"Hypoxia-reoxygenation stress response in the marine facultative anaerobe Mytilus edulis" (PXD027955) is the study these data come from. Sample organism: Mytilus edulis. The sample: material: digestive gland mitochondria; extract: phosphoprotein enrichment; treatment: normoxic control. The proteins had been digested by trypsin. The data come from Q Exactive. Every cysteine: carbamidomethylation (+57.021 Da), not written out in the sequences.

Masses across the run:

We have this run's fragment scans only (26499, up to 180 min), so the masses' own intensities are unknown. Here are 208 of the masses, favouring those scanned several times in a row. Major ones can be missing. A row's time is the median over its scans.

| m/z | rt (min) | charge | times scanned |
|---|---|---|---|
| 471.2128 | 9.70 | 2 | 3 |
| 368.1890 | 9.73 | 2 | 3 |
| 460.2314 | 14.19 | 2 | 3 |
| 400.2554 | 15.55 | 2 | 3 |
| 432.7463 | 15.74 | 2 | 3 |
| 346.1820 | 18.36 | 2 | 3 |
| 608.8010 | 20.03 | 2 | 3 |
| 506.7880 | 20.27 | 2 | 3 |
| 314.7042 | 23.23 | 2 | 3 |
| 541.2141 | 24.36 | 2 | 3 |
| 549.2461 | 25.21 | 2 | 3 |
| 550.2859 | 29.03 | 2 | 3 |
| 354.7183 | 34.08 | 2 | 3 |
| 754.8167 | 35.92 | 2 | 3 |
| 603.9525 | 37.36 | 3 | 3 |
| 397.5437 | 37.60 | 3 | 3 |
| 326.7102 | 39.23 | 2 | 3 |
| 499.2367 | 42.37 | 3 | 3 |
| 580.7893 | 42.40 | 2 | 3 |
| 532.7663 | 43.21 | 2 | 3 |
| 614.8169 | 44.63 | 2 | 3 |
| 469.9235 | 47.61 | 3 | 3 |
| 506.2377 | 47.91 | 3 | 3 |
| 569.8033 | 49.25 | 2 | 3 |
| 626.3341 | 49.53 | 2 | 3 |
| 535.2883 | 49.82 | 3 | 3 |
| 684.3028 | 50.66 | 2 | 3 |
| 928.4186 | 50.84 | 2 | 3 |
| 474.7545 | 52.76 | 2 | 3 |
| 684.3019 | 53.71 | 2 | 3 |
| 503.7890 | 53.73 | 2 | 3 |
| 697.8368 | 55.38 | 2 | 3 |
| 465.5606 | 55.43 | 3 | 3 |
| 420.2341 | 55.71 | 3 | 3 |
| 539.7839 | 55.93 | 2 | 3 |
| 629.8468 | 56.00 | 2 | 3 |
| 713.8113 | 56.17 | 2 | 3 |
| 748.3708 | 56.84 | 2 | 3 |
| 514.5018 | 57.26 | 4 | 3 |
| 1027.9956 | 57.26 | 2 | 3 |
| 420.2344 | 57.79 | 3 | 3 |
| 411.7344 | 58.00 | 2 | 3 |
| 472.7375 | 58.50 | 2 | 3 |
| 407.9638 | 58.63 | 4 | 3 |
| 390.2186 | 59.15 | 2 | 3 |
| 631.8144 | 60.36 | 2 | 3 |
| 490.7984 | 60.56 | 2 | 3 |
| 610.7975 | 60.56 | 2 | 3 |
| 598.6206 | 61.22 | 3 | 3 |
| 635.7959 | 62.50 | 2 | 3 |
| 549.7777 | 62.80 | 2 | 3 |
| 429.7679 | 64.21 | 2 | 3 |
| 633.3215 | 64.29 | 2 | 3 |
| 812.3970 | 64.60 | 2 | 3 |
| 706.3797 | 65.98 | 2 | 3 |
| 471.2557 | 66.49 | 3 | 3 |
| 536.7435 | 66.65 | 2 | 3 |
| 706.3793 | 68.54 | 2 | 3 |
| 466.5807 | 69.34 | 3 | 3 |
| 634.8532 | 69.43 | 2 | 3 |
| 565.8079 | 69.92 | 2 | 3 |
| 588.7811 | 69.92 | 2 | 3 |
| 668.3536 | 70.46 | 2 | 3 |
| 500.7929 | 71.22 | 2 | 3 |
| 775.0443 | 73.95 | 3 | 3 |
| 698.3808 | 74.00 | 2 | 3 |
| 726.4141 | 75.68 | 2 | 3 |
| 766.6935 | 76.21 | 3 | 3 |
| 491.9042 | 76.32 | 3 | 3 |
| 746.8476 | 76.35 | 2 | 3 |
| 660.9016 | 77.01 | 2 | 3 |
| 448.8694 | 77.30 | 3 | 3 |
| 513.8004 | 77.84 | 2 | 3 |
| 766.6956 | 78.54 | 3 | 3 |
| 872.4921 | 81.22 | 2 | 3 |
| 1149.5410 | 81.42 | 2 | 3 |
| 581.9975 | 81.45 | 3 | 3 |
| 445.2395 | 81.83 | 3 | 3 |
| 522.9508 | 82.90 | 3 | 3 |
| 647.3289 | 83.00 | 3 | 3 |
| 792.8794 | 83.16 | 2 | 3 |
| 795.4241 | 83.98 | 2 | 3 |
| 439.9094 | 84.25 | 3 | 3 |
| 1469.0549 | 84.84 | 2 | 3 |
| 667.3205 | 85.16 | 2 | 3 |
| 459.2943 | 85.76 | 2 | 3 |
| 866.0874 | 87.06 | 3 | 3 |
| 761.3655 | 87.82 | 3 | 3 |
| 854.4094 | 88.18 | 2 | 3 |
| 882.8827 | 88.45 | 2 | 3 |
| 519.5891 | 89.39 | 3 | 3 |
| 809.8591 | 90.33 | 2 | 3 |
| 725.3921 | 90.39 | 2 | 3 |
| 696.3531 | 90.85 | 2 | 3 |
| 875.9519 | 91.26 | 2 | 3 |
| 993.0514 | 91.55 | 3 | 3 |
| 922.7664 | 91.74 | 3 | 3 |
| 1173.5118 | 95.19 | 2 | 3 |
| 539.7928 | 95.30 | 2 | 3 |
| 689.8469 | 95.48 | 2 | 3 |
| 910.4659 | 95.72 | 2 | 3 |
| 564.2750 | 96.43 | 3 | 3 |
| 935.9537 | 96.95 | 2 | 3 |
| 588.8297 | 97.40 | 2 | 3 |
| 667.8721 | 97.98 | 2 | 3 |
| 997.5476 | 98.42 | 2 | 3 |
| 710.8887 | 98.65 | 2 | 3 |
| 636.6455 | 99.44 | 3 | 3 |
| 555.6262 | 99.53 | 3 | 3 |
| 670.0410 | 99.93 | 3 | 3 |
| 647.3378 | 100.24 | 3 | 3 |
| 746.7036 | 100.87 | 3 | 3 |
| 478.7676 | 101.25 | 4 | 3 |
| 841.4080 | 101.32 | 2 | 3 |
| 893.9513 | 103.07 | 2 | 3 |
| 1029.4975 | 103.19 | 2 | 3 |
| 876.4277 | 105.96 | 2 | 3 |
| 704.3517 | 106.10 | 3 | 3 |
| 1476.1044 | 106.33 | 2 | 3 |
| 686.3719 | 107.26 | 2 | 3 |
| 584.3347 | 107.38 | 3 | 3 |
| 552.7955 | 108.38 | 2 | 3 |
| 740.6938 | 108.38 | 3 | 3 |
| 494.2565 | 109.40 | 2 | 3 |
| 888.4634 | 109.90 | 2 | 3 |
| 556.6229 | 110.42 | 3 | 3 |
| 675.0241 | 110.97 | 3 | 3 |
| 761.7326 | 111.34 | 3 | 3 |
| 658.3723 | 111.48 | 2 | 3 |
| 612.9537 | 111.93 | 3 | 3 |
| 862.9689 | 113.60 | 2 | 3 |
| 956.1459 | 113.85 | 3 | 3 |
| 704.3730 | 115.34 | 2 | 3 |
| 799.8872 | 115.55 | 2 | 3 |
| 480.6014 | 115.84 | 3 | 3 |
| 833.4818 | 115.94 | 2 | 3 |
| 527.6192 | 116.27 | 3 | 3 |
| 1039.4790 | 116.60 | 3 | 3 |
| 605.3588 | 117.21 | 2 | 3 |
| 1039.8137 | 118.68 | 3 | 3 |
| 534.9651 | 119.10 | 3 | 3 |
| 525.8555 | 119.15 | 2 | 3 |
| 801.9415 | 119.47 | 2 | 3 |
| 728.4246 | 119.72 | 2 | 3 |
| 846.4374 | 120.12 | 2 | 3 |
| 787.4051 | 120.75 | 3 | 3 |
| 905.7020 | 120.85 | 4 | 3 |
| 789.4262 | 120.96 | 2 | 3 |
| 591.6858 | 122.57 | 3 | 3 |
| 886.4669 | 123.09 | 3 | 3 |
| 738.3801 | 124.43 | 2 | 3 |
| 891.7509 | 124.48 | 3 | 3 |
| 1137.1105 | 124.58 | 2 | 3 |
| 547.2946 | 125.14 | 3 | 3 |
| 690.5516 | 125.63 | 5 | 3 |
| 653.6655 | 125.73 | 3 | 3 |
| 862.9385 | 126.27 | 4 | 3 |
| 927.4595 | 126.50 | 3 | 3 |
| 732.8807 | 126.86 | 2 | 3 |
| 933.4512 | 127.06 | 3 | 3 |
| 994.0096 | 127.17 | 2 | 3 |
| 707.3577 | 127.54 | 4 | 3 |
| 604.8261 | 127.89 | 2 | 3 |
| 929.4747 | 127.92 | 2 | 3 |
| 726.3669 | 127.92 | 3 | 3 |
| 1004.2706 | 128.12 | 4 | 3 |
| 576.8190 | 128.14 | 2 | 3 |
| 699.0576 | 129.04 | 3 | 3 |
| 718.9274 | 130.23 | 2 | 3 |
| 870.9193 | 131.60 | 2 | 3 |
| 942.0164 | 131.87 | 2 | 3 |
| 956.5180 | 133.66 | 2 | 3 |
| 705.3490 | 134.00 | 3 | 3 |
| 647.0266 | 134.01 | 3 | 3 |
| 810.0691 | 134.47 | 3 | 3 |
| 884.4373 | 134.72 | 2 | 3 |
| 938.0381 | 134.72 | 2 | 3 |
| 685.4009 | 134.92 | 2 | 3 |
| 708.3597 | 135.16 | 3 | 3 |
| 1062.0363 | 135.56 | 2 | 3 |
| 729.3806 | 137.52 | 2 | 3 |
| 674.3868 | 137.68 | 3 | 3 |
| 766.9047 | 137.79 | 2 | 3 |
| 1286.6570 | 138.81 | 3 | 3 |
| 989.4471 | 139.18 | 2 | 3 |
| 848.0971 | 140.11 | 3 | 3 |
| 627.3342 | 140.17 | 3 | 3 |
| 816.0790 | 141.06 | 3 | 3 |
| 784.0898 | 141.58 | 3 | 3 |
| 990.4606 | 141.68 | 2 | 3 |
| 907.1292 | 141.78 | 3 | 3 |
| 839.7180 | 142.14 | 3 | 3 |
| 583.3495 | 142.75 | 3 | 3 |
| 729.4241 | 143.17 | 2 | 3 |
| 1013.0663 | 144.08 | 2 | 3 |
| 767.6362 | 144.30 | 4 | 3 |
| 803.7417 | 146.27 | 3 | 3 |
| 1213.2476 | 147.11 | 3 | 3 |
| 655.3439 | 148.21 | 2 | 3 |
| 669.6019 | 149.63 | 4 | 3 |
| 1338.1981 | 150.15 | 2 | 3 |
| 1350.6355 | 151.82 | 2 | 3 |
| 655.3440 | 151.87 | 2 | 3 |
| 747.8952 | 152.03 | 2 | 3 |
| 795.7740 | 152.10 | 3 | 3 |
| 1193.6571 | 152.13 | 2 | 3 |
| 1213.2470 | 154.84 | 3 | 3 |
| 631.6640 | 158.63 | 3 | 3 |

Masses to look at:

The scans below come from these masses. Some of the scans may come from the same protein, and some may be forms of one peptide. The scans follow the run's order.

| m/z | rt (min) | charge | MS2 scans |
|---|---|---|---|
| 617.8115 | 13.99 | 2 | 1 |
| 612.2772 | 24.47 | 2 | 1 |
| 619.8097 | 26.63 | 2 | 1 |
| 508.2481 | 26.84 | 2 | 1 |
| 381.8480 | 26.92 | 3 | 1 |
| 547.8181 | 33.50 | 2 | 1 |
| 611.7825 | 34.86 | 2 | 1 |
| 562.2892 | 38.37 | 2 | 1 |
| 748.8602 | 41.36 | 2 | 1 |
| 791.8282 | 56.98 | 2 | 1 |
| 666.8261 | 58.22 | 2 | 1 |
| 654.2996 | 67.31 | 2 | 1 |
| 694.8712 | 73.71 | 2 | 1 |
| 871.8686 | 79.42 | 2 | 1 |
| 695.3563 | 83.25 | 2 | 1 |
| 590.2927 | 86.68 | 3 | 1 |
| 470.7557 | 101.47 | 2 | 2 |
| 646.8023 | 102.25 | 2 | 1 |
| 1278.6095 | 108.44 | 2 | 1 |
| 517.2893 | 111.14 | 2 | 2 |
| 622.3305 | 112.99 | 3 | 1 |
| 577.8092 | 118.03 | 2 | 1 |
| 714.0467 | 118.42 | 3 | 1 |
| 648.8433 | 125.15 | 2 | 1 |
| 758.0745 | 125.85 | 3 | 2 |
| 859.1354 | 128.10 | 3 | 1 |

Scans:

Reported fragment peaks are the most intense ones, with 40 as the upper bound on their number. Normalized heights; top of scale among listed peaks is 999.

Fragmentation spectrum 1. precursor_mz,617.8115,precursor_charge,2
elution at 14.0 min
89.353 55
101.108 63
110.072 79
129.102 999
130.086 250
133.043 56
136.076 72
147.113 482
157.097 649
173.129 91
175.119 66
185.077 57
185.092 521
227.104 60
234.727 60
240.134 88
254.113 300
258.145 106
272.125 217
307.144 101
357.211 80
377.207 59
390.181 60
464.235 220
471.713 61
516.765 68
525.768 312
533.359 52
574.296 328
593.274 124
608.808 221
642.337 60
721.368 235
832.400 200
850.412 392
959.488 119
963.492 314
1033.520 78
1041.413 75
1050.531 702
Ions assigned:
- 147.113: y1 +K
- 377.207: y3 +TE
- 464.235: y4 +S
- 593.274: y5 +E
- 721.368: y6 +K
- 850.412: y7 +E
- 963.492: y8 +L
- 1050.531: y9 +S
- 525.768: y9++
- 574.296: y10++ +P
- 185.092: b2 +SP
- 272.125: b3 +S
- 642.337: b6 +LEK
- 129.102: y1-H2O
- 130.086: y1-NH3
- 258.145: y2-H2O
- 832.400: y7-H2O
- 1033.520: y9-NH3
- 516.765: y9-H2O++
- 254.113: b3-H2O
- 157.097: a2
- 608.808: precursor-H2O++
- 101.108: K immonium
Putative peptide: SPSLEKESTEK (prob. 99%)
From: SWAP70 (MEDL_50662, A0A8S3U3N0)

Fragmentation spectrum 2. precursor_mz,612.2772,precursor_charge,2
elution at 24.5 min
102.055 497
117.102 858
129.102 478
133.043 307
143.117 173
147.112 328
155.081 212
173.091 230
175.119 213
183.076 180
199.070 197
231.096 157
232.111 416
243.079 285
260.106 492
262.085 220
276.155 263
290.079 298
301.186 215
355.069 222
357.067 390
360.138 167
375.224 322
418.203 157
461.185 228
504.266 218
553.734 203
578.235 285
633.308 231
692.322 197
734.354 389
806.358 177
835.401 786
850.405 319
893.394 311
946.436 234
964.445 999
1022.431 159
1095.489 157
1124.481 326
Ions assigned:
- 147.112: y1 +K
- 276.155: y2 +E
- 375.224: y3 +V
- 504.266: y4 +E
- 633.308: y5 +E
- 734.354: y6 +T
- 835.401: y7 +T
- 418.203: y7++
- 964.445: y8 +E
- 1124.481: y9 +C
- 260.106: b2 +VC
- 129.102: y1-H2O
- 946.436: y8-H2O
- 553.734: y9-H2O++
- 232.111: a2
- 231.096: int ET
- 262.085: int CE-CO
- 290.079: int CE
- 360.138: int TEE
- 461.185: int ETTE
- 102.055: E immonium
- 133.043: C(cam) immonium
Putative peptide: VCETTEEVEK (prob. 99%)
From: LSC2 (MEDL_37674, A0A8S3T1M2)

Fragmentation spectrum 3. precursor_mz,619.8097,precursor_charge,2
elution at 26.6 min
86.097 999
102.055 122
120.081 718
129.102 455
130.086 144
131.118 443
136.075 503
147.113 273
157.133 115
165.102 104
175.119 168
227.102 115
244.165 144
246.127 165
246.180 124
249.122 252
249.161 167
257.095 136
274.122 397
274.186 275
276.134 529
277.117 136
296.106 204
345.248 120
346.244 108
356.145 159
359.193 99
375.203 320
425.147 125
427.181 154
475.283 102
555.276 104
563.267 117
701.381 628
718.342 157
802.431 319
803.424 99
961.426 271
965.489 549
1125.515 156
Ions assigned:
- 147.113: y1 +K
- 346.244: y3 +AK
- 475.283: y4 +E
- 701.381: y6 +PE
- 802.431: y7 +T
- 965.489: y8 +Y
- 1125.515: y9 +C
- 563.267: y9++
- 274.122: b2 +IC
- 129.102: y1-H2O
- 130.086: y1-NH3
- 246.127: a2
- 227.102: int PE
- 356.145: int PEE
- 425.147: int CYT
- 427.181: int PEEA
- 555.276: int PEEAK
- 86.097: L/I immonium
- 102.055: E immonium
- 136.075: Y immonium
Putative peptide: ICYTPEEAKK (prob. 99%)
From: LSC2 (MEDL_37674, A0A8S3T1M2)

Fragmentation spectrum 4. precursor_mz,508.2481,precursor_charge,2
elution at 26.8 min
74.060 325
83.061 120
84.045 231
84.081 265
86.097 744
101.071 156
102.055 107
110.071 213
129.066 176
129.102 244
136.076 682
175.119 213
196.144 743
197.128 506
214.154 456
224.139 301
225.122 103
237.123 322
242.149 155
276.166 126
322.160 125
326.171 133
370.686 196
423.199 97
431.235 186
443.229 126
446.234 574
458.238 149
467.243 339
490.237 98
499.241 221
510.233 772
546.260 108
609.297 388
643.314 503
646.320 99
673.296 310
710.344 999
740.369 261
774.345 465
Ions assigned:
- 175.119: y1 +R
- 276.166: y2 +T
- 423.199: y3 +M[Oxidation]
- 510.233: y4 +S
- 673.296: y5 +Y
- 774.345: y6 +T
- 242.149: b2 +QL
- 446.234: y4-CH4SO
- 609.297: y5-CH4SO
- 710.344: y6-CH4SO
- 224.139: b2-H2O
- 225.122: b2-NH3
- 326.171: b3-NH3
- 101.071: a1
- 214.154: a2
- 499.241: precursor-H2O++
- 74.060: T immonium
- 84.045: Q-NH3 immonium
- 86.097: L/I immonium
- 136.076: Y immonium
Putative peptide: QLTYSM[Oxidation]TR (prob. 99%)
From: Protein HID1,Mitochondrial dicarboxylate carrier,Mitochondrial dicarboxylate transporter (MEDL_43904, A0A8S3TBQ1)

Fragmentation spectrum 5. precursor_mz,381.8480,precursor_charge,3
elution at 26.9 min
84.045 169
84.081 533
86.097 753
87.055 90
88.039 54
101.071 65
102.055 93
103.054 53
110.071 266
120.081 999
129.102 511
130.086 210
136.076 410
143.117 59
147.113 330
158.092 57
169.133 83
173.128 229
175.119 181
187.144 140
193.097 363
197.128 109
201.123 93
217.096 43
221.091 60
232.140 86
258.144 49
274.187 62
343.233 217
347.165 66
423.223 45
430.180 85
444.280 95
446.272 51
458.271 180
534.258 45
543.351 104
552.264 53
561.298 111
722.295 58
Ions assigned:
- 147.113: y1 +K
- 423.223: y3 +FE
- 552.264: y4 +E
- 129.102: y1-H2O
- 130.086: y1-NH3
- 258.144: y2-H2O
- 534.258: y4-H2O
- 84.045: E-H2O immonium
- 84.081: K-NH3 immonium
- 87.055: N immonium
- 88.039: D immonium
- 102.055: E immonium
- 120.081: F immonium
Putative peptide: FNSDKEFEK (prob. 90%)
From: Aes (MEDL_4518, A0A8S3Q3V0)

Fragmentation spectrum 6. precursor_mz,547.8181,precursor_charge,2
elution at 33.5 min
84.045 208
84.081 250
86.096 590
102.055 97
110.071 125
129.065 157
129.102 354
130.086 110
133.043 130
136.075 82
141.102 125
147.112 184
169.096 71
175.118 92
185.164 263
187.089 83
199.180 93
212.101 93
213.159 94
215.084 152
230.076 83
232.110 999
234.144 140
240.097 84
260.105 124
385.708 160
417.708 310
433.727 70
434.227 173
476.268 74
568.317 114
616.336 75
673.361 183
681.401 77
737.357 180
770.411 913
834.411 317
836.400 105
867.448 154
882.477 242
Ions assigned:
- 147.112: y1 +K
- 568.317: y5
- 681.401: y6 +L
- 882.477: y8 +SN
- 213.159: b2 +VL
- 129.102: y1-H2O
- 130.086: y1-NH3
- 185.164: a2
- 84.081: K-NH3 immonium
- 86.096: L/I immonium
- 110.071: H immonium
Putative peptide: VLSNLGHNLK (prob. 90%)
From: SWAP70 (MEDL_50662, A0A8S3U3N0)

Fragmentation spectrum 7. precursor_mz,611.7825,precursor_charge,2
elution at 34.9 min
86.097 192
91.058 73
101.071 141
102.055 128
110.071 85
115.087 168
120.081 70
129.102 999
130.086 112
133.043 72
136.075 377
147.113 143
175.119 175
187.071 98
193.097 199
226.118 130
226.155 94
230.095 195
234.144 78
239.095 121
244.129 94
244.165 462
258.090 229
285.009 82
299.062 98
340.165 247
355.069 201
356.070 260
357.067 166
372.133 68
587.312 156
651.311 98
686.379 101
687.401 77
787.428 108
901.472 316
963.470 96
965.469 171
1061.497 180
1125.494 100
Ions assigned:
- 175.119: y1 +R
- 651.311: y5
- 965.469: y8 +NTV
- 1125.494: y9 +C
- 258.090: b2 +PC
- 372.133: b3 +N
- 587.312: y5-CH4SO
- 686.379: y6-CH4SO
- 787.428: y7-CH4SO
- 901.472: y8-CH4SO
- 1061.497: y9-CH4SO
- 230.095: a2
- 86.097: L/I immonium
- 102.055: E immonium
- 133.043: C(cam) immonium
Putative peptide: PCNTVM[Oxidation]LSER (prob. 99%)
From: LSC2 (MEDL_37674, A0A8S3T1M2)

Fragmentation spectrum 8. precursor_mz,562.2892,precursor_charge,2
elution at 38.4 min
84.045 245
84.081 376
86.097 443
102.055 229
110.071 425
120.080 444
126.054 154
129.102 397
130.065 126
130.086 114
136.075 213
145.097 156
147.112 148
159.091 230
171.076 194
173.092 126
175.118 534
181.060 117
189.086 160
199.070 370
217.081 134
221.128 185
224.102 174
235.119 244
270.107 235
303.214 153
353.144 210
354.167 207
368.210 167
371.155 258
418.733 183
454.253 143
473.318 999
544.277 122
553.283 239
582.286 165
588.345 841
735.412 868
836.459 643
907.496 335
Ions assigned:
- 175.118: y1 +R
- 303.214: y2 +K
- 473.318: y4 +GI
- 588.345: y5 +D
- 735.412: y6 +F
- 368.210: y6++
- 836.459: y7 +T
- 418.733: y7++
- 907.496: y8 +A
- 454.253: y8++
- 217.081: b2 +ES
- 199.070: b2-H2O
- 270.107: b3-H2O
- 371.155: b4-H2O
- 102.055: a1
- 189.086: a2
- 553.283: precursor-H2O++
- 145.097: int AT-CO
- 173.092: int AT
- 84.045: E-H2O immonium
- 84.081: K-NH3 immonium
- 86.097: L/I immonium
- 120.080: F immonium
Putative peptide: ESATFDGIKR (prob. 99%)
From: PXMP2 (MEDL_40082, A0A8S3SZI8)

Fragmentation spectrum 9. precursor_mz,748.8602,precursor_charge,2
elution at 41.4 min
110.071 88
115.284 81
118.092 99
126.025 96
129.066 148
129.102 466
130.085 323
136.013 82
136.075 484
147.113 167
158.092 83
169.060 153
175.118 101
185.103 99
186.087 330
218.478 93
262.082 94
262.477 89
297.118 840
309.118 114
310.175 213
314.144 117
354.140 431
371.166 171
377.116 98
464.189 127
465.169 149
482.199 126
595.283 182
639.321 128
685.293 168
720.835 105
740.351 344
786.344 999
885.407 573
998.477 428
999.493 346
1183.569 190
Ions assigned:
- 147.113: y1 +K
- 310.175: y2 +Y
- 685.293: y6
- 786.344: y7 +T
- 885.407: y8 +V
- 1183.569: y11 +GQL
- 186.087: b2 +QG
- 314.144: b3 +Q
- 371.166: b4 +G
- 129.102: y1-H2O
- 130.085: y1-NH3
- 169.060: b2-NH3
- 297.118: b3-NH3
- 354.140: b4-NH3
- 482.199: b5-NH3
- 595.283: b6-NH3
- 158.092: a2
- 740.351: precursor-NH3++
- 129.066: int GA
- 262.082: int TC
- 136.075: Y immonium
Putative peptide: QGQGQLVTCSGAYK (prob. 99%)
From: DDB1 (MEDL_36948, A0A8S3SVY9)

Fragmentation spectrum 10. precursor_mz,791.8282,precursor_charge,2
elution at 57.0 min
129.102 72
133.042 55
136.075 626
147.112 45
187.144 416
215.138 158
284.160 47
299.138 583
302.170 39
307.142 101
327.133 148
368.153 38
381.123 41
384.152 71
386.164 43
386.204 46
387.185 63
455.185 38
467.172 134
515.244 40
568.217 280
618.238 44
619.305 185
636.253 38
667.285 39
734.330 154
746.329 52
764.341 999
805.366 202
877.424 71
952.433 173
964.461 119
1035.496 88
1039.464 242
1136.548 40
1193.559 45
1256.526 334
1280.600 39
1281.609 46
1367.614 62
Ions assigned:
- 147.112: y1 +K
- 619.305: y5
- 734.330: y6 +D
- 805.366: y7 +A
- 952.433: y8 +F
- 1039.464: y9 +S
- 1256.526: y11 +GC
- 327.133: b2 +YY
- 384.152: b3 +G
- 129.102: y1-H2O
- 386.204: y3-H2O
- 387.185: y3-NH3
- 515.244: y4-NH3
- 299.138: a2
- 368.153: int QQE-H2O
- 381.123: int YGC
- 386.164: int QQE
- 133.042: C(cam) immonium
- 136.075: Y immonium
Putative peptide: YYGCSFADSQQEK (prob. 99%)
From: SWAP70 (MEDL_50662, A0A8S3U3N0)

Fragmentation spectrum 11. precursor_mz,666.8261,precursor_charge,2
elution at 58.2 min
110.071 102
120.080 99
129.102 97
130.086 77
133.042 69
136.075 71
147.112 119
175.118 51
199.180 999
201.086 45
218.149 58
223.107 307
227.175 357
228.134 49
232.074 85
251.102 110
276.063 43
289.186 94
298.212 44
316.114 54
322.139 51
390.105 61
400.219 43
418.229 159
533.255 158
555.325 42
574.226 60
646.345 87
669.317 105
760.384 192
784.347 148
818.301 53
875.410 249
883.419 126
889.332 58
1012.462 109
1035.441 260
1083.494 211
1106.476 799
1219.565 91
Ions assigned:
- 147.112: y1 +K
- 218.149: y2 +A
- 289.186: y3 +A
- 418.229: y4 +E
- 533.255: y5 +D
- 646.345: y6 +L
- 760.384: y7 +N
- 875.410: y8 +D
- 1035.441: y9 +C
- 1106.476: y10 +A
- 1219.565: y11 +I
- 227.175: b2 +II
- 298.212: b3 +A
- 129.102: y1-H2O
- 130.086: y1-NH3
- 400.219: y4-H2O
- 199.180: a2
- 201.086: int EA
- 228.134: int NL
- 232.074: int AC
- 276.063: int CD
- 316.114: int DEA
- 390.105: int CDN
- 133.042: C(cam) immonium
Putative peptide: IIACDNLDEAAK (prob. 99%)
From: LSC2 (MEDL_37674, A0A8S3T1M2)

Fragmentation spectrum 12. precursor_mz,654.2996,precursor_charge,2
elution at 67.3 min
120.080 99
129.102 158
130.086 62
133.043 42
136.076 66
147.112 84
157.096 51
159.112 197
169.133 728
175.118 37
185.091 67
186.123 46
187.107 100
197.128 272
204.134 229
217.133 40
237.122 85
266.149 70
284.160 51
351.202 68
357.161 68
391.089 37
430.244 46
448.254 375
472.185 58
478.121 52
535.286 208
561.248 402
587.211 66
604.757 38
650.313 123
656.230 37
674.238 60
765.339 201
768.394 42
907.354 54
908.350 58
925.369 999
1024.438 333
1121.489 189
Ions assigned:
- 147.112: y1 +K
- 204.134: y2 +G
- 351.202: y3 +F
- 448.254: y4 +P
- 535.286: y5 +S
- 650.313: y6 +D
- 765.339: y7 +D
- 925.369: y8 +C
- 1024.438: y9 +V
- 1121.489: y10 +P
- 561.248: y10++
- 187.107: b2 +VS
- 284.160: b3 +P
- 129.102: y1-H2O
- 130.086: y1-NH3
- 186.123: y2-H2O
- 430.244: y4-H2O
- 907.354: y8-H2O
- 908.350: y8-NH3
- 266.149: b3-H2O
- 159.112: a2
- 157.096: int SP-CO
- 169.133: int PV-CO
- 185.091: int SP
- 197.128: int PV
- 357.161: int PVC
- 391.089: int CDD
- 472.185: int PVCD
- 478.121: int CDDS
- 587.211: int PVCDD
- 674.238: int PVCDDS
- 120.080: F immonium
- 133.043: C(cam) immonium
Putative peptide: VSPVCDDSPFGK (prob. 99%)
From: Uncharacterized protein (MEDL_24099, A0A8S3RLA1)

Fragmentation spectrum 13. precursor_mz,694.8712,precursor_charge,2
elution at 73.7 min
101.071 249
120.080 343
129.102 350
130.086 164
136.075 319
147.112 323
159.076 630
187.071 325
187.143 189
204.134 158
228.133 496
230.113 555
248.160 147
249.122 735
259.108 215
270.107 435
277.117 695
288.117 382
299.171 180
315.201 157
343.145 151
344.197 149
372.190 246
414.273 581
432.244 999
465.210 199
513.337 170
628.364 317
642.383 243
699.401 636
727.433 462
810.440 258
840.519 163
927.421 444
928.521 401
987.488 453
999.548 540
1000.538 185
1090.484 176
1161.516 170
Ions assigned:
- 147.112: y1 +K
- 248.160: y2 +T
- 432.244: y4 +PS
- 642.383: y6 +PL
- 699.401: y7 +G
- 999.548: y10 +ATQ
- 277.117: b2 +EF
- 129.102: y1-H2O
- 130.086: y1-NH3
- 810.440: y8-NH3
- 259.108: b2-H2O
- 372.190: b3-H2O
- 249.122: a2
- 230.113: int TQ
- 101.071: Q immonium
- 120.080: F immonium
Putative peptide: EFIATQGPLPSTK (prob. 99%)
From: PTPRB (MEDL_26437, A0A8S3RUU7)
Probably co-isolated: INAYGYLECSAK (2+), giving b2 228.133, b3 299.171, y4 465.210, y8 927.421, y9 1090.484, y10 1161.516

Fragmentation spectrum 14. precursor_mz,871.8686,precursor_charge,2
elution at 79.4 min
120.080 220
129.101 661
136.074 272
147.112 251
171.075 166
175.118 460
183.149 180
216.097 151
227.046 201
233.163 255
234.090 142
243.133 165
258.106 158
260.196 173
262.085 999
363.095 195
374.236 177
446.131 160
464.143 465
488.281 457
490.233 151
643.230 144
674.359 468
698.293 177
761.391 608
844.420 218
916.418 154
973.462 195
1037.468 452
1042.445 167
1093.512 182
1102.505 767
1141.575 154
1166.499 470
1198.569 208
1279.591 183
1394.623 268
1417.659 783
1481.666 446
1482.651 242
Ions assigned:
- 147.112: y1 +K
- 260.196: y2 +L
- 374.236: y3 +N
- 488.281: y4 +N
- 674.359: y5 +W
- 761.391: y6 +S
- 1037.468: y8 +EM[Oxidation]
- 1166.499: y9 +E
- 1279.591: y10 +L
- 1394.623: y11 +D
- 1481.666: y12 +S
- 262.085: b2 +TC
- 464.143: b4 +SD
- 129.101: y1-H2O
- 1102.505: y9-CH4SO
- 1417.659: y12-CH4SO
- 446.131: b4-H2O
- 234.090: a2
- 243.133: int LE
- 363.095: int CSD
Putative peptide: TCSDLEEM[Oxidation]SWNNLK (prob. 99%)
From: SWAP70 (MEDL_50662, A0A8S3U3N0)

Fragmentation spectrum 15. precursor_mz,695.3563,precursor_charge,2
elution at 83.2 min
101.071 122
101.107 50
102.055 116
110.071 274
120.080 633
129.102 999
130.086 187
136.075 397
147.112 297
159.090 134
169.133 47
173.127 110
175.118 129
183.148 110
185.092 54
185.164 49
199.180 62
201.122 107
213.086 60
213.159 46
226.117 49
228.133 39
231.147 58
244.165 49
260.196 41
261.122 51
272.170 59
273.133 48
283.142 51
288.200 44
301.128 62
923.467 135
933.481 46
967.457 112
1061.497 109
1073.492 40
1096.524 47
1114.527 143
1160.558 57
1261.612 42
Ions assigned:
- 147.112: y1 +K
- 967.457: y9
- 1114.527: y10 +F
- 1261.612: y11 +F
- 1073.492: b9
- 129.102: y1-H2O
- 130.086: y1-NH3
- 1096.524: y10-H2O
- 101.107: a1
- 102.055: E immonium
- 120.080: F immonium
Putative peptide: KFFDTFSEAAVK (prob. 90%)
From: SWAP70 (MEDL_50662, A0A8S3U3N0)

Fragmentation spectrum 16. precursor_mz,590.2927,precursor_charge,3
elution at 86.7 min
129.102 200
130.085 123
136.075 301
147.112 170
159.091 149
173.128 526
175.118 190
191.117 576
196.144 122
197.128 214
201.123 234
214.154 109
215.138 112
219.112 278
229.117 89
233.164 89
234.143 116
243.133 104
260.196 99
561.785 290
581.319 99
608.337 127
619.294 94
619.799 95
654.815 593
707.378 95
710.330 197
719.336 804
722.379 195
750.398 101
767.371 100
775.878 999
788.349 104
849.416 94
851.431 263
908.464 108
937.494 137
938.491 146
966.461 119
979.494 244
Ions assigned:
- 175.118: y1 +R
- 707.378: y6
- 851.431: y8 +GS
- 966.461: y9 +D
- 561.785: y10++ +R
- 619.294: y11++ +D
- 654.815: y12++ +A
- 719.336: y13++ +E
- 775.878: y14++ +L
- 849.416: y15++ +F
- 219.112: b2 +AF
- 710.330: y13-H2O++
- 767.371: y14-NH3++
- 191.117: a2
- 197.128: int TL-H2O
- 215.138: int TL
- 243.133: int LE
- 619.799: y11++ 13C
Putative peptide: AFLEADRDGSGTLNFR (prob. 99%)
From: SWAP70 (MEDL_50662, A0A8S3U3N0)

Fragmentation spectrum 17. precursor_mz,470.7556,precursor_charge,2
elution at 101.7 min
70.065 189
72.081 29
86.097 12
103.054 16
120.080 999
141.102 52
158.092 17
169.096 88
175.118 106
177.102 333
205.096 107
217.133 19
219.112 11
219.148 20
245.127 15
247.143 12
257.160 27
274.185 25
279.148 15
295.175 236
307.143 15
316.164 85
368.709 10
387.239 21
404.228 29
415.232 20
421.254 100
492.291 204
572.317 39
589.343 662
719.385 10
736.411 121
Ions assigned:
- 175.118: y1 +R
- 274.185: y2 +V
- 421.254: y3 +F
- 492.291: y4 +A
- 589.343: y5 +P
- 295.175: y5++
- 736.411: y6 +F
- 368.709: y6++
- 205.096: b2 +GF
- 158.092: y1-NH3
- 257.160: y2-NH3
- 404.228: y3-NH3
- 572.317: y5-NH3
- 719.385: y6-NH3
- 177.102: a2
- 141.102: int PA-CO
- 169.096: int PA
- 217.133: int FP-CO
- 219.112: int AF
- 219.148: int FV-CO
- 245.127: int FP
- 247.143: int FV
- 316.164: int FPA
- 415.232: int PAFV
- 70.065: P immonium
- 72.081: V immonium
- 120.080: F immonium
Putative peptide: GFFPAFVR (prob. 99%)
From: Protein HID1,Mitochondrial dicarboxylate carrier,Mitochondrial dicarboxylate transporter (MEDL_43904, A0A8S3TBQ1)

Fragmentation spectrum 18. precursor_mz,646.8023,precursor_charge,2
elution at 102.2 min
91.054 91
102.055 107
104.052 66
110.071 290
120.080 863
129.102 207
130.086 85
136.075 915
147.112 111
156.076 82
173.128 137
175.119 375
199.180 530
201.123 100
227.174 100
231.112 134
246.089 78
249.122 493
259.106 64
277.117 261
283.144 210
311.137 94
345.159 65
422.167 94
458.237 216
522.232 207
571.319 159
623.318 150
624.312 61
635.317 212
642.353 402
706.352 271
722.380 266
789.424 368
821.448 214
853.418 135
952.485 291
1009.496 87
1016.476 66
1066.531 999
Ions assigned:
- 175.119: y1 +R
- 522.232: y4 +AM[Oxidation]E
- 635.317: y5 +I
- 706.352: y6 +A
- 853.418: y7 +F
- 1016.476: y8 +Y
- 277.117: b2 +EF
- 458.237: y4-CH4SO
- 571.319: y5-CH4SO
- 642.353: y6-CH4SO
- 789.424: y7-CH4SO
- 952.485: y8-CH4SO
- 259.106: b2-H2O
- 422.167: b3-H2O
- 102.055: a1
- 249.122: a2
- 283.144: int FY-CO
- 311.137: int FY
- 104.052: M immonium
- 120.080: F immonium
- 136.075: Y immonium
Putative peptide: EFYFAIAM[Oxidation]ER (prob. 99%)
From: LSC2 (MEDL_37674, A0A8S3T1M2)

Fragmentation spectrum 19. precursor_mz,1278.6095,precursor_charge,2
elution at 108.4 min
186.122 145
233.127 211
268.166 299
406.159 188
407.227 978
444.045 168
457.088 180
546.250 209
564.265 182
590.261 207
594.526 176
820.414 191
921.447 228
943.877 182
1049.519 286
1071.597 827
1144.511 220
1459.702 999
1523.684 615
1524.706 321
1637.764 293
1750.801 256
Ions assigned:
- 407.227: y3 +PYK
- 820.414: y7
- 921.447: y8 +T
- 1049.519: y10 +GA
- 1523.684: y14
- 1637.764: y15 +N
- 1750.801: y16 +I
- 564.265: b5
- 1459.702: y14-CH4SO
- 546.250: b5-H2O
Putative peptide: YDATLIEINPM[Oxidation]TEGATGQDIPYK (prob. 90%)
From: LSC2 (MEDL_37674, A0A8S3T1M2)

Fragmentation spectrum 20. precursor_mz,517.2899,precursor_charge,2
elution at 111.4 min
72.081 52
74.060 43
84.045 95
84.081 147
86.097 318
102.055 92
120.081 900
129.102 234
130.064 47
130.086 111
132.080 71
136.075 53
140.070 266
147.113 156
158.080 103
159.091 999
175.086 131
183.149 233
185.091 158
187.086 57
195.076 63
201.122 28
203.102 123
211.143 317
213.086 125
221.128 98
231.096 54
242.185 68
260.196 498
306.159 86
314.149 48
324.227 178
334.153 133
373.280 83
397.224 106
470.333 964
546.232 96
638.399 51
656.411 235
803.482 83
Ions assigned:
- 147.113: y1 +K
- 260.196: y2 +L
- 373.280: y3 +I
- 470.333: y4 +P
- 656.411: y5 +W
- 803.482: y6 +F
- 231.096: b2 +ET
- 129.102: y1-H2O
- 130.086: y1-NH3
- 242.185: y2-H2O
- 213.086: b2-H2O
- 546.232: b4-H2O
- 102.055: a1
- 203.102: a2
- 183.149: int PI-CO
- 211.143: int PI
- 306.159: int FW-CO
- 324.227: int PIL
- 334.153: int FW
- 397.224: int WPI
- 74.060: T immonium
- 84.045: E-H2O immonium
- 84.081: K-NH3 immonium
- 86.097: L/I immonium
- 120.081: F immonium
- 159.091: W immonium
Putative peptide: ETFWPILK (prob. 99%)
From: PXMP2 (MEDL_40082, A0A8S3SZI8)

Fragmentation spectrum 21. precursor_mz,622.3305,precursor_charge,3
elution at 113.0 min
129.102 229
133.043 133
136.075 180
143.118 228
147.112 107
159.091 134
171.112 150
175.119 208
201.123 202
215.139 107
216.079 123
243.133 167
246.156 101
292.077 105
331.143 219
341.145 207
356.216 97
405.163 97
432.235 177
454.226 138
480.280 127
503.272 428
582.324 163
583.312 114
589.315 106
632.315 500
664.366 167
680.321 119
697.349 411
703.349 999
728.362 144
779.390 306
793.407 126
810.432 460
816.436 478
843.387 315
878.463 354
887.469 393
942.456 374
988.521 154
Ions assigned:
- 147.112: y1 +K
- 480.280: y4 +GYL
- 728.362: y6 +TM[Oxidation]
- 843.387: y7 +D
- 942.456: y8 +V
- 583.312: b5
- 697.349: b6 +N
- 810.432: b7 +L
- 129.102: y1-H2O
- 664.366: y6-CH4SO
- 779.390: y7-CH4SO
- 878.463: y8-CH4SO
- 680.321: b6-NH3
- 793.407: b7-NH3
- 201.123: a2
- 341.145: int PEN
- 454.226: int PENL
- 136.075: Y immonium
Putative peptide: DLKPENLLVDTM[Oxidation]GYLK (prob. 99%)
From: cAMP-dependent protein kinase (MEDL_6156, A0A8S3Q8S5)
Probably co-isolated: AVCMLSNTTAIAEAWAR (3+), giving b2 171.112, y1 175.119, y2 246.156, b3 331.143, y3 432.235, y4 503.272, y5 632.315, y6 703.349, y7 816.436, y8 887.469, y9 988.521

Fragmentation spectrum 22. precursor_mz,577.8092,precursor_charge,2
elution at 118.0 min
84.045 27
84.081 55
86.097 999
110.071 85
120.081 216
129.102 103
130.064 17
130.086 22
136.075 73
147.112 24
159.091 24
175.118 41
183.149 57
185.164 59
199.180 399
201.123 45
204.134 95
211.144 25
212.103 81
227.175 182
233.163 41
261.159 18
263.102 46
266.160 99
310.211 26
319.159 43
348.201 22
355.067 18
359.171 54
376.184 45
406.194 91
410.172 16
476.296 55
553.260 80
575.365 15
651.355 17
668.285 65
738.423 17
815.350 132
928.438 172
Ions assigned:
- 147.112: y1 +K
- 204.134: y2 +G
- 319.159: y3 +D
- 406.194: y4 +S
- 553.260: y5 +F
- 668.285: y6 +D
- 815.350: y7 +F
- 928.438: y8 +I
- 227.175: b2 +II
- 129.102: y1-H2O
- 130.086: y1-NH3
- 199.180: a2
- 233.163: int IF-CO
- 261.159: int IF
- 263.102: int FD
- 376.184: int IFD
- 410.172: int FDF
- 84.081: K-NH3 immonium
- 86.097: L/I immonium
- 120.081: F immonium
Putative peptide: IIIFDFSDGK (prob. 99%)
From: DDB1 (MEDL_36948, A0A8S3SVY9)

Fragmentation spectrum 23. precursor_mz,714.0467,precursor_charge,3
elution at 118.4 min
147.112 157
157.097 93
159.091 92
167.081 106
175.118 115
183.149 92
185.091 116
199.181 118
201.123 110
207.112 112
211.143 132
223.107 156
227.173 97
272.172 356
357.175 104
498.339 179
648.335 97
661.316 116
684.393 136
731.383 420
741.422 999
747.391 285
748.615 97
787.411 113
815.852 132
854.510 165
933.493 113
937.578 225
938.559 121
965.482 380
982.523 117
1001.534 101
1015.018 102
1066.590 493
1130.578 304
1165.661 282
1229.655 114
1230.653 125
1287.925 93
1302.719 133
Ions assigned:
- 175.118: y1 +R
- 272.172: y2 +P
- 498.339: y4 +II
- 684.393: y6 +GE
- 741.422: y7 +G
- 854.510: y8 +L
- 1001.534: y9 +M[Oxidation]
- 1130.578: y10 +E
- 1229.655: y11 +V
- 965.482: y17++
- 211.143: b2 +LP
- 661.316: b6
- 1066.590: y10-CH4SO
- 1302.719: y12-CH4SO
- 933.493: y17-CH4SO++
- 183.149: a2
- 157.097: int PS-CO
- 167.081: int PS-H2O
- 185.091: int PS
- 199.181: int II-CO
- 201.123: int SL
- 227.173: int II
- 357.175: int LGGE
- 1230.653: y11 13C
Putative peptide: LPSFESLHVEM[Oxidation]LGGEIIPR (prob. 90%)
From: DDB1 (MEDL_36948, A0A8S3SVY9)

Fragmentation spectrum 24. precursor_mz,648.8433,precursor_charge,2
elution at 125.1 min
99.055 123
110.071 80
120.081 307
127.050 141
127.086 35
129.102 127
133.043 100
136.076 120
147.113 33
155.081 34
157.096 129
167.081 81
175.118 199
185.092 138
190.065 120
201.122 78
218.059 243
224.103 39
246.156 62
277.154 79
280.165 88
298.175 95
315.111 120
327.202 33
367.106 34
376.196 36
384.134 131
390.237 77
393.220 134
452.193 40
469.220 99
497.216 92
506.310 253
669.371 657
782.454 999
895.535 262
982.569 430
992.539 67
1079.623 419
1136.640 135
Ions assigned:
- 175.118: y1 +R
- 246.156: y2 +A
- 393.220: y3 +F
- 506.310: y4 +L
- 669.371: y5 +Y
- 782.454: y6 +L
- 895.535: y7 +I
- 982.569: y8 +S
- 1079.623: y9 +P
- 1136.640: y10 +G
- 218.059: b2 +CG
- 315.111: b3 +P
- 376.196: y3-NH3
- 384.134: b4-H2O
- 497.216: b5-H2O
- 133.043: a1
- 190.065: a2
- 127.086: int GP-CO
- 155.081: int GP
- 157.096: int PS-CO
- 167.081: int PS-H2O
- 185.092: int PS
- 201.122: int SI
- 277.154: int LY
- 280.165: int PSI-H2O
- 298.175: int PSI
- 390.237: int ILY
- 120.081: F immonium
- 136.076: Y immonium
Putative peptide: CGPSILYLFAR (prob. 99%)
From: SMP-LTD domain-containing protein (MEDL_28915, A0A8S3SA73)

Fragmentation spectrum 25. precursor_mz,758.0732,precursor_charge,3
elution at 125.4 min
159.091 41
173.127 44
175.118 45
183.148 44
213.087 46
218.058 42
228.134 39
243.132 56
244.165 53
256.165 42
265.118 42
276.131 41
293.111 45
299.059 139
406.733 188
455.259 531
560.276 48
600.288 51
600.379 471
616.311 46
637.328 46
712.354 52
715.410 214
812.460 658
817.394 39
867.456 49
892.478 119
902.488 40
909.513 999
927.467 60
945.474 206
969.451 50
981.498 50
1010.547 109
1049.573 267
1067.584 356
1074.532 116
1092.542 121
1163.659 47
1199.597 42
Ions assigned:
- 175.118: y1 +R
- 600.379: y5
- 715.410: y6 +D
- 812.460: y7 +P
- 406.733: y7++
- 909.513: y8 +P
- 455.259: y8++
- 1067.584: y10 +GT
- 256.165: b3 +VGV
- 945.474: b12
- 1092.542: b13 +F
- 892.478: y8-NH3
- 1049.573: y10-H2O
- 927.467: b12-H2O
- 1074.532: b13-H2O
- 213.087: int PD
- 228.134: int GVA
- 276.131: int AGF
Putative peptide: VGVAGFAGATGGFIGTPPDLVNVR (prob. 90%)
From: Protein HID1,Mitochondrial dicarboxylate carrier,Mitochondrial dicarboxylate transporter (MEDL_43904, A0A8S3TBQ1)

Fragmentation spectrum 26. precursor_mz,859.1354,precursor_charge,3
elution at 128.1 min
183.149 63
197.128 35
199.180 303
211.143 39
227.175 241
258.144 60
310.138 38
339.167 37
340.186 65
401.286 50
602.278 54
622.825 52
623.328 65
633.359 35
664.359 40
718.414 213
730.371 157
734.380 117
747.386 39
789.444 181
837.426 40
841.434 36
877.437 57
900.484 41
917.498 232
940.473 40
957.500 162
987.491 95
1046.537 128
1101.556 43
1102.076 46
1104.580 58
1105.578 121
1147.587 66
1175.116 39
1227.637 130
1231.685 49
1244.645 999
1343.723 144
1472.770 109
Ions assigned:
- 401.286: y3 +LLR
- 718.414: y6 +TSE
- 789.444: y7 +A
- 917.498: y8 +Q
- 1046.537: y9 +E
- 1147.587: y10 +T
- 1244.645: y11 +P
- 622.825: y11++
- 1343.723: y12 +V
- 734.380: y19+++
- 227.175: b2 +II
- 1231.685: b10
- 900.484: y8-NH3
- 1227.637: y11-NH3
- 987.491: y17-NH3++
- 957.500: b8-H2O
- 199.180: a2
- 183.149: int PL-CO
- 197.128: int VP
- 211.143: int PL
- 340.186: int PLE
- 602.278: int PLEFD
- 730.371: int PLEFDK
- 623.328: y11++ 13C
Putative peptide: IIFPLEFDKQVPTEQATSELLR via the M+1 peak (prob. 85%)
From: SWAP70 (MEDL_50662, A0A8S3U3N0)

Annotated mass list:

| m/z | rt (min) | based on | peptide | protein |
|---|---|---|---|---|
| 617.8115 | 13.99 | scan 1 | SPSLEKESTEK | SWAP70 (A0A8S3U3N0) |
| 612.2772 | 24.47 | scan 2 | VCETTEEVEK | LSC2 (A0A8S3T1M2) |
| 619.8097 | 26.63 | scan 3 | ICYTPEEAKK | LSC2 (A0A8S3T1M2) |
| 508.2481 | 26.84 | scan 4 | QLTYSM[Oxidation]TR | Protein HID1,Mitochondrial dicarboxylate carrier,Mitochondrial dicarboxylate transporter (A0A8S3TBQ1) |
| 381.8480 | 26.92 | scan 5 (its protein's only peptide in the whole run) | FNSDKEFEK | Aes (A0A8S3Q3V0) (rests on one peptide) |
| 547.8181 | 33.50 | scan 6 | VLSNLGHNLK | SWAP70 (A0A8S3U3N0) |
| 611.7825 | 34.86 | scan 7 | PCNTVM[Oxidation]LSER | LSC2 (A0A8S3T1M2) |
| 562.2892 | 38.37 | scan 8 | ESATFDGIKR | PXMP2 (A0A8S3SZI8) |
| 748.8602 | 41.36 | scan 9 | QGQGQLVTCSGAYK | DDB1 (A0A8S3SVY9) |
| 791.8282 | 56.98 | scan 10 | YYGCSFADSQQEK | SWAP70 (A0A8S3U3N0) |
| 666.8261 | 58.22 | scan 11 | IIACDNLDEAAK | LSC2 (A0A8S3T1M2) |
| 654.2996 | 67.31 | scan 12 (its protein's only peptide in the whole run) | VSPVCDDSPFGK | Uncharacterized protein (A0A8S3RLA1) (rests on one peptide) |
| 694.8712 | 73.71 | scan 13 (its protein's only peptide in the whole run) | EFIATQGPLPSTK | PTPRB (A0A8S3RUU7) (rests on one peptide) |
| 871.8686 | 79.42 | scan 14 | TCSDLEEM[Oxidation]SWNNLK | SWAP70 (A0A8S3U3N0) |
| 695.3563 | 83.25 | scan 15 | KFFDTFSEAAVK | SWAP70 (A0A8S3U3N0) |
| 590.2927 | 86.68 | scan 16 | AFLEADRDGSGTLNFR | SWAP70 (A0A8S3U3N0) |
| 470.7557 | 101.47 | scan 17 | GFFPAFVR | Protein HID1,Mitochondrial dicarboxylate carrier,Mitochondrial dicarboxylate transporter (A0A8S3TBQ1) |
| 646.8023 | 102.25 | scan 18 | EFYFAIAM[Oxidation]ER | LSC2 (A0A8S3T1M2) |
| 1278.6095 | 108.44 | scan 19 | YDATLIEINPM[Oxidation]TEGATGQDIPYK | LSC2 (A0A8S3T1M2) |
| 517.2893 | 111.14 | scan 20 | ETFWPILK | PXMP2 (A0A8S3SZI8) |
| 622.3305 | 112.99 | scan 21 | DLKPENLLVDTM[Oxidation]GYLK | cAMP-dependent protein kinase (A0A8S3Q8S5) |
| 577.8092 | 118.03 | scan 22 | IIIFDFSDGK | DDB1 (A0A8S3SVY9) |
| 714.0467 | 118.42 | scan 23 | LPSFESLHVEM[Oxidation]LGGEIIPR | DDB1 (A0A8S3SVY9) |
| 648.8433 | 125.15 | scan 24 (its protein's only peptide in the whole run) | CGPSILYLFAR | SMP-LTD domain-containing protein (A0A8S3SA73) (rests on one peptide) |
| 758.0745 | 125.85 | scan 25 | VGVAGFAGATGGFIGTPPDLVNVR | Protein HID1,Mitochondrial dicarboxylate carrier,Mitochondrial dicarboxylate transporter (A0A8S3TBQ1) |
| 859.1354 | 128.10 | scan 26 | IIFPLEFDKQVPTEQATSELLR via the M+1 peak | SWAP70 (A0A8S3U3N0) |

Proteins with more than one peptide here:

- Scans 1, 6, 10, 14, 15, 16 and 26: 7 peptides of SWAP70 (MEDL_50662, A0A8S3U3N0). These scans cover residues 105-118, 162-171, 504-519, 649-683, 842-853 and 1166-1176 of its 1497 residues.
- Scans 2, 3, 7, 11, 18 and 19: 6 peptides of LSC2 (MEDL_37674, A0A8S3T1M2). These scans cover residues 62-71, 111-120, 140-149, 155-164, 240-262 and 386-397 of its 422 residues.
- Scans 4, 17 and 25: 3 peptides of Protein HID1,Mitochondrial dicarboxylate carrier,Mitochondrial dicarboxylate transporter (MEDL_43904, A0A8S3TBQ1). These scans cover residues 73-80, 104-127 and 254-261 of its 1084 residues.
- Scans 8 and 20: 2 peptides of PXMP2 (MEDL_40082, A0A8S3SZI8). These scans cover residues 81-90 and 127-134 of its 180 residues.
- Scans 9, 22 and 23: 3 peptides of DDB1 (MEDL_36948, A0A8S3SVY9). These scans cover residues 376-389, 613-631 and 890-899 of its 1182 residues.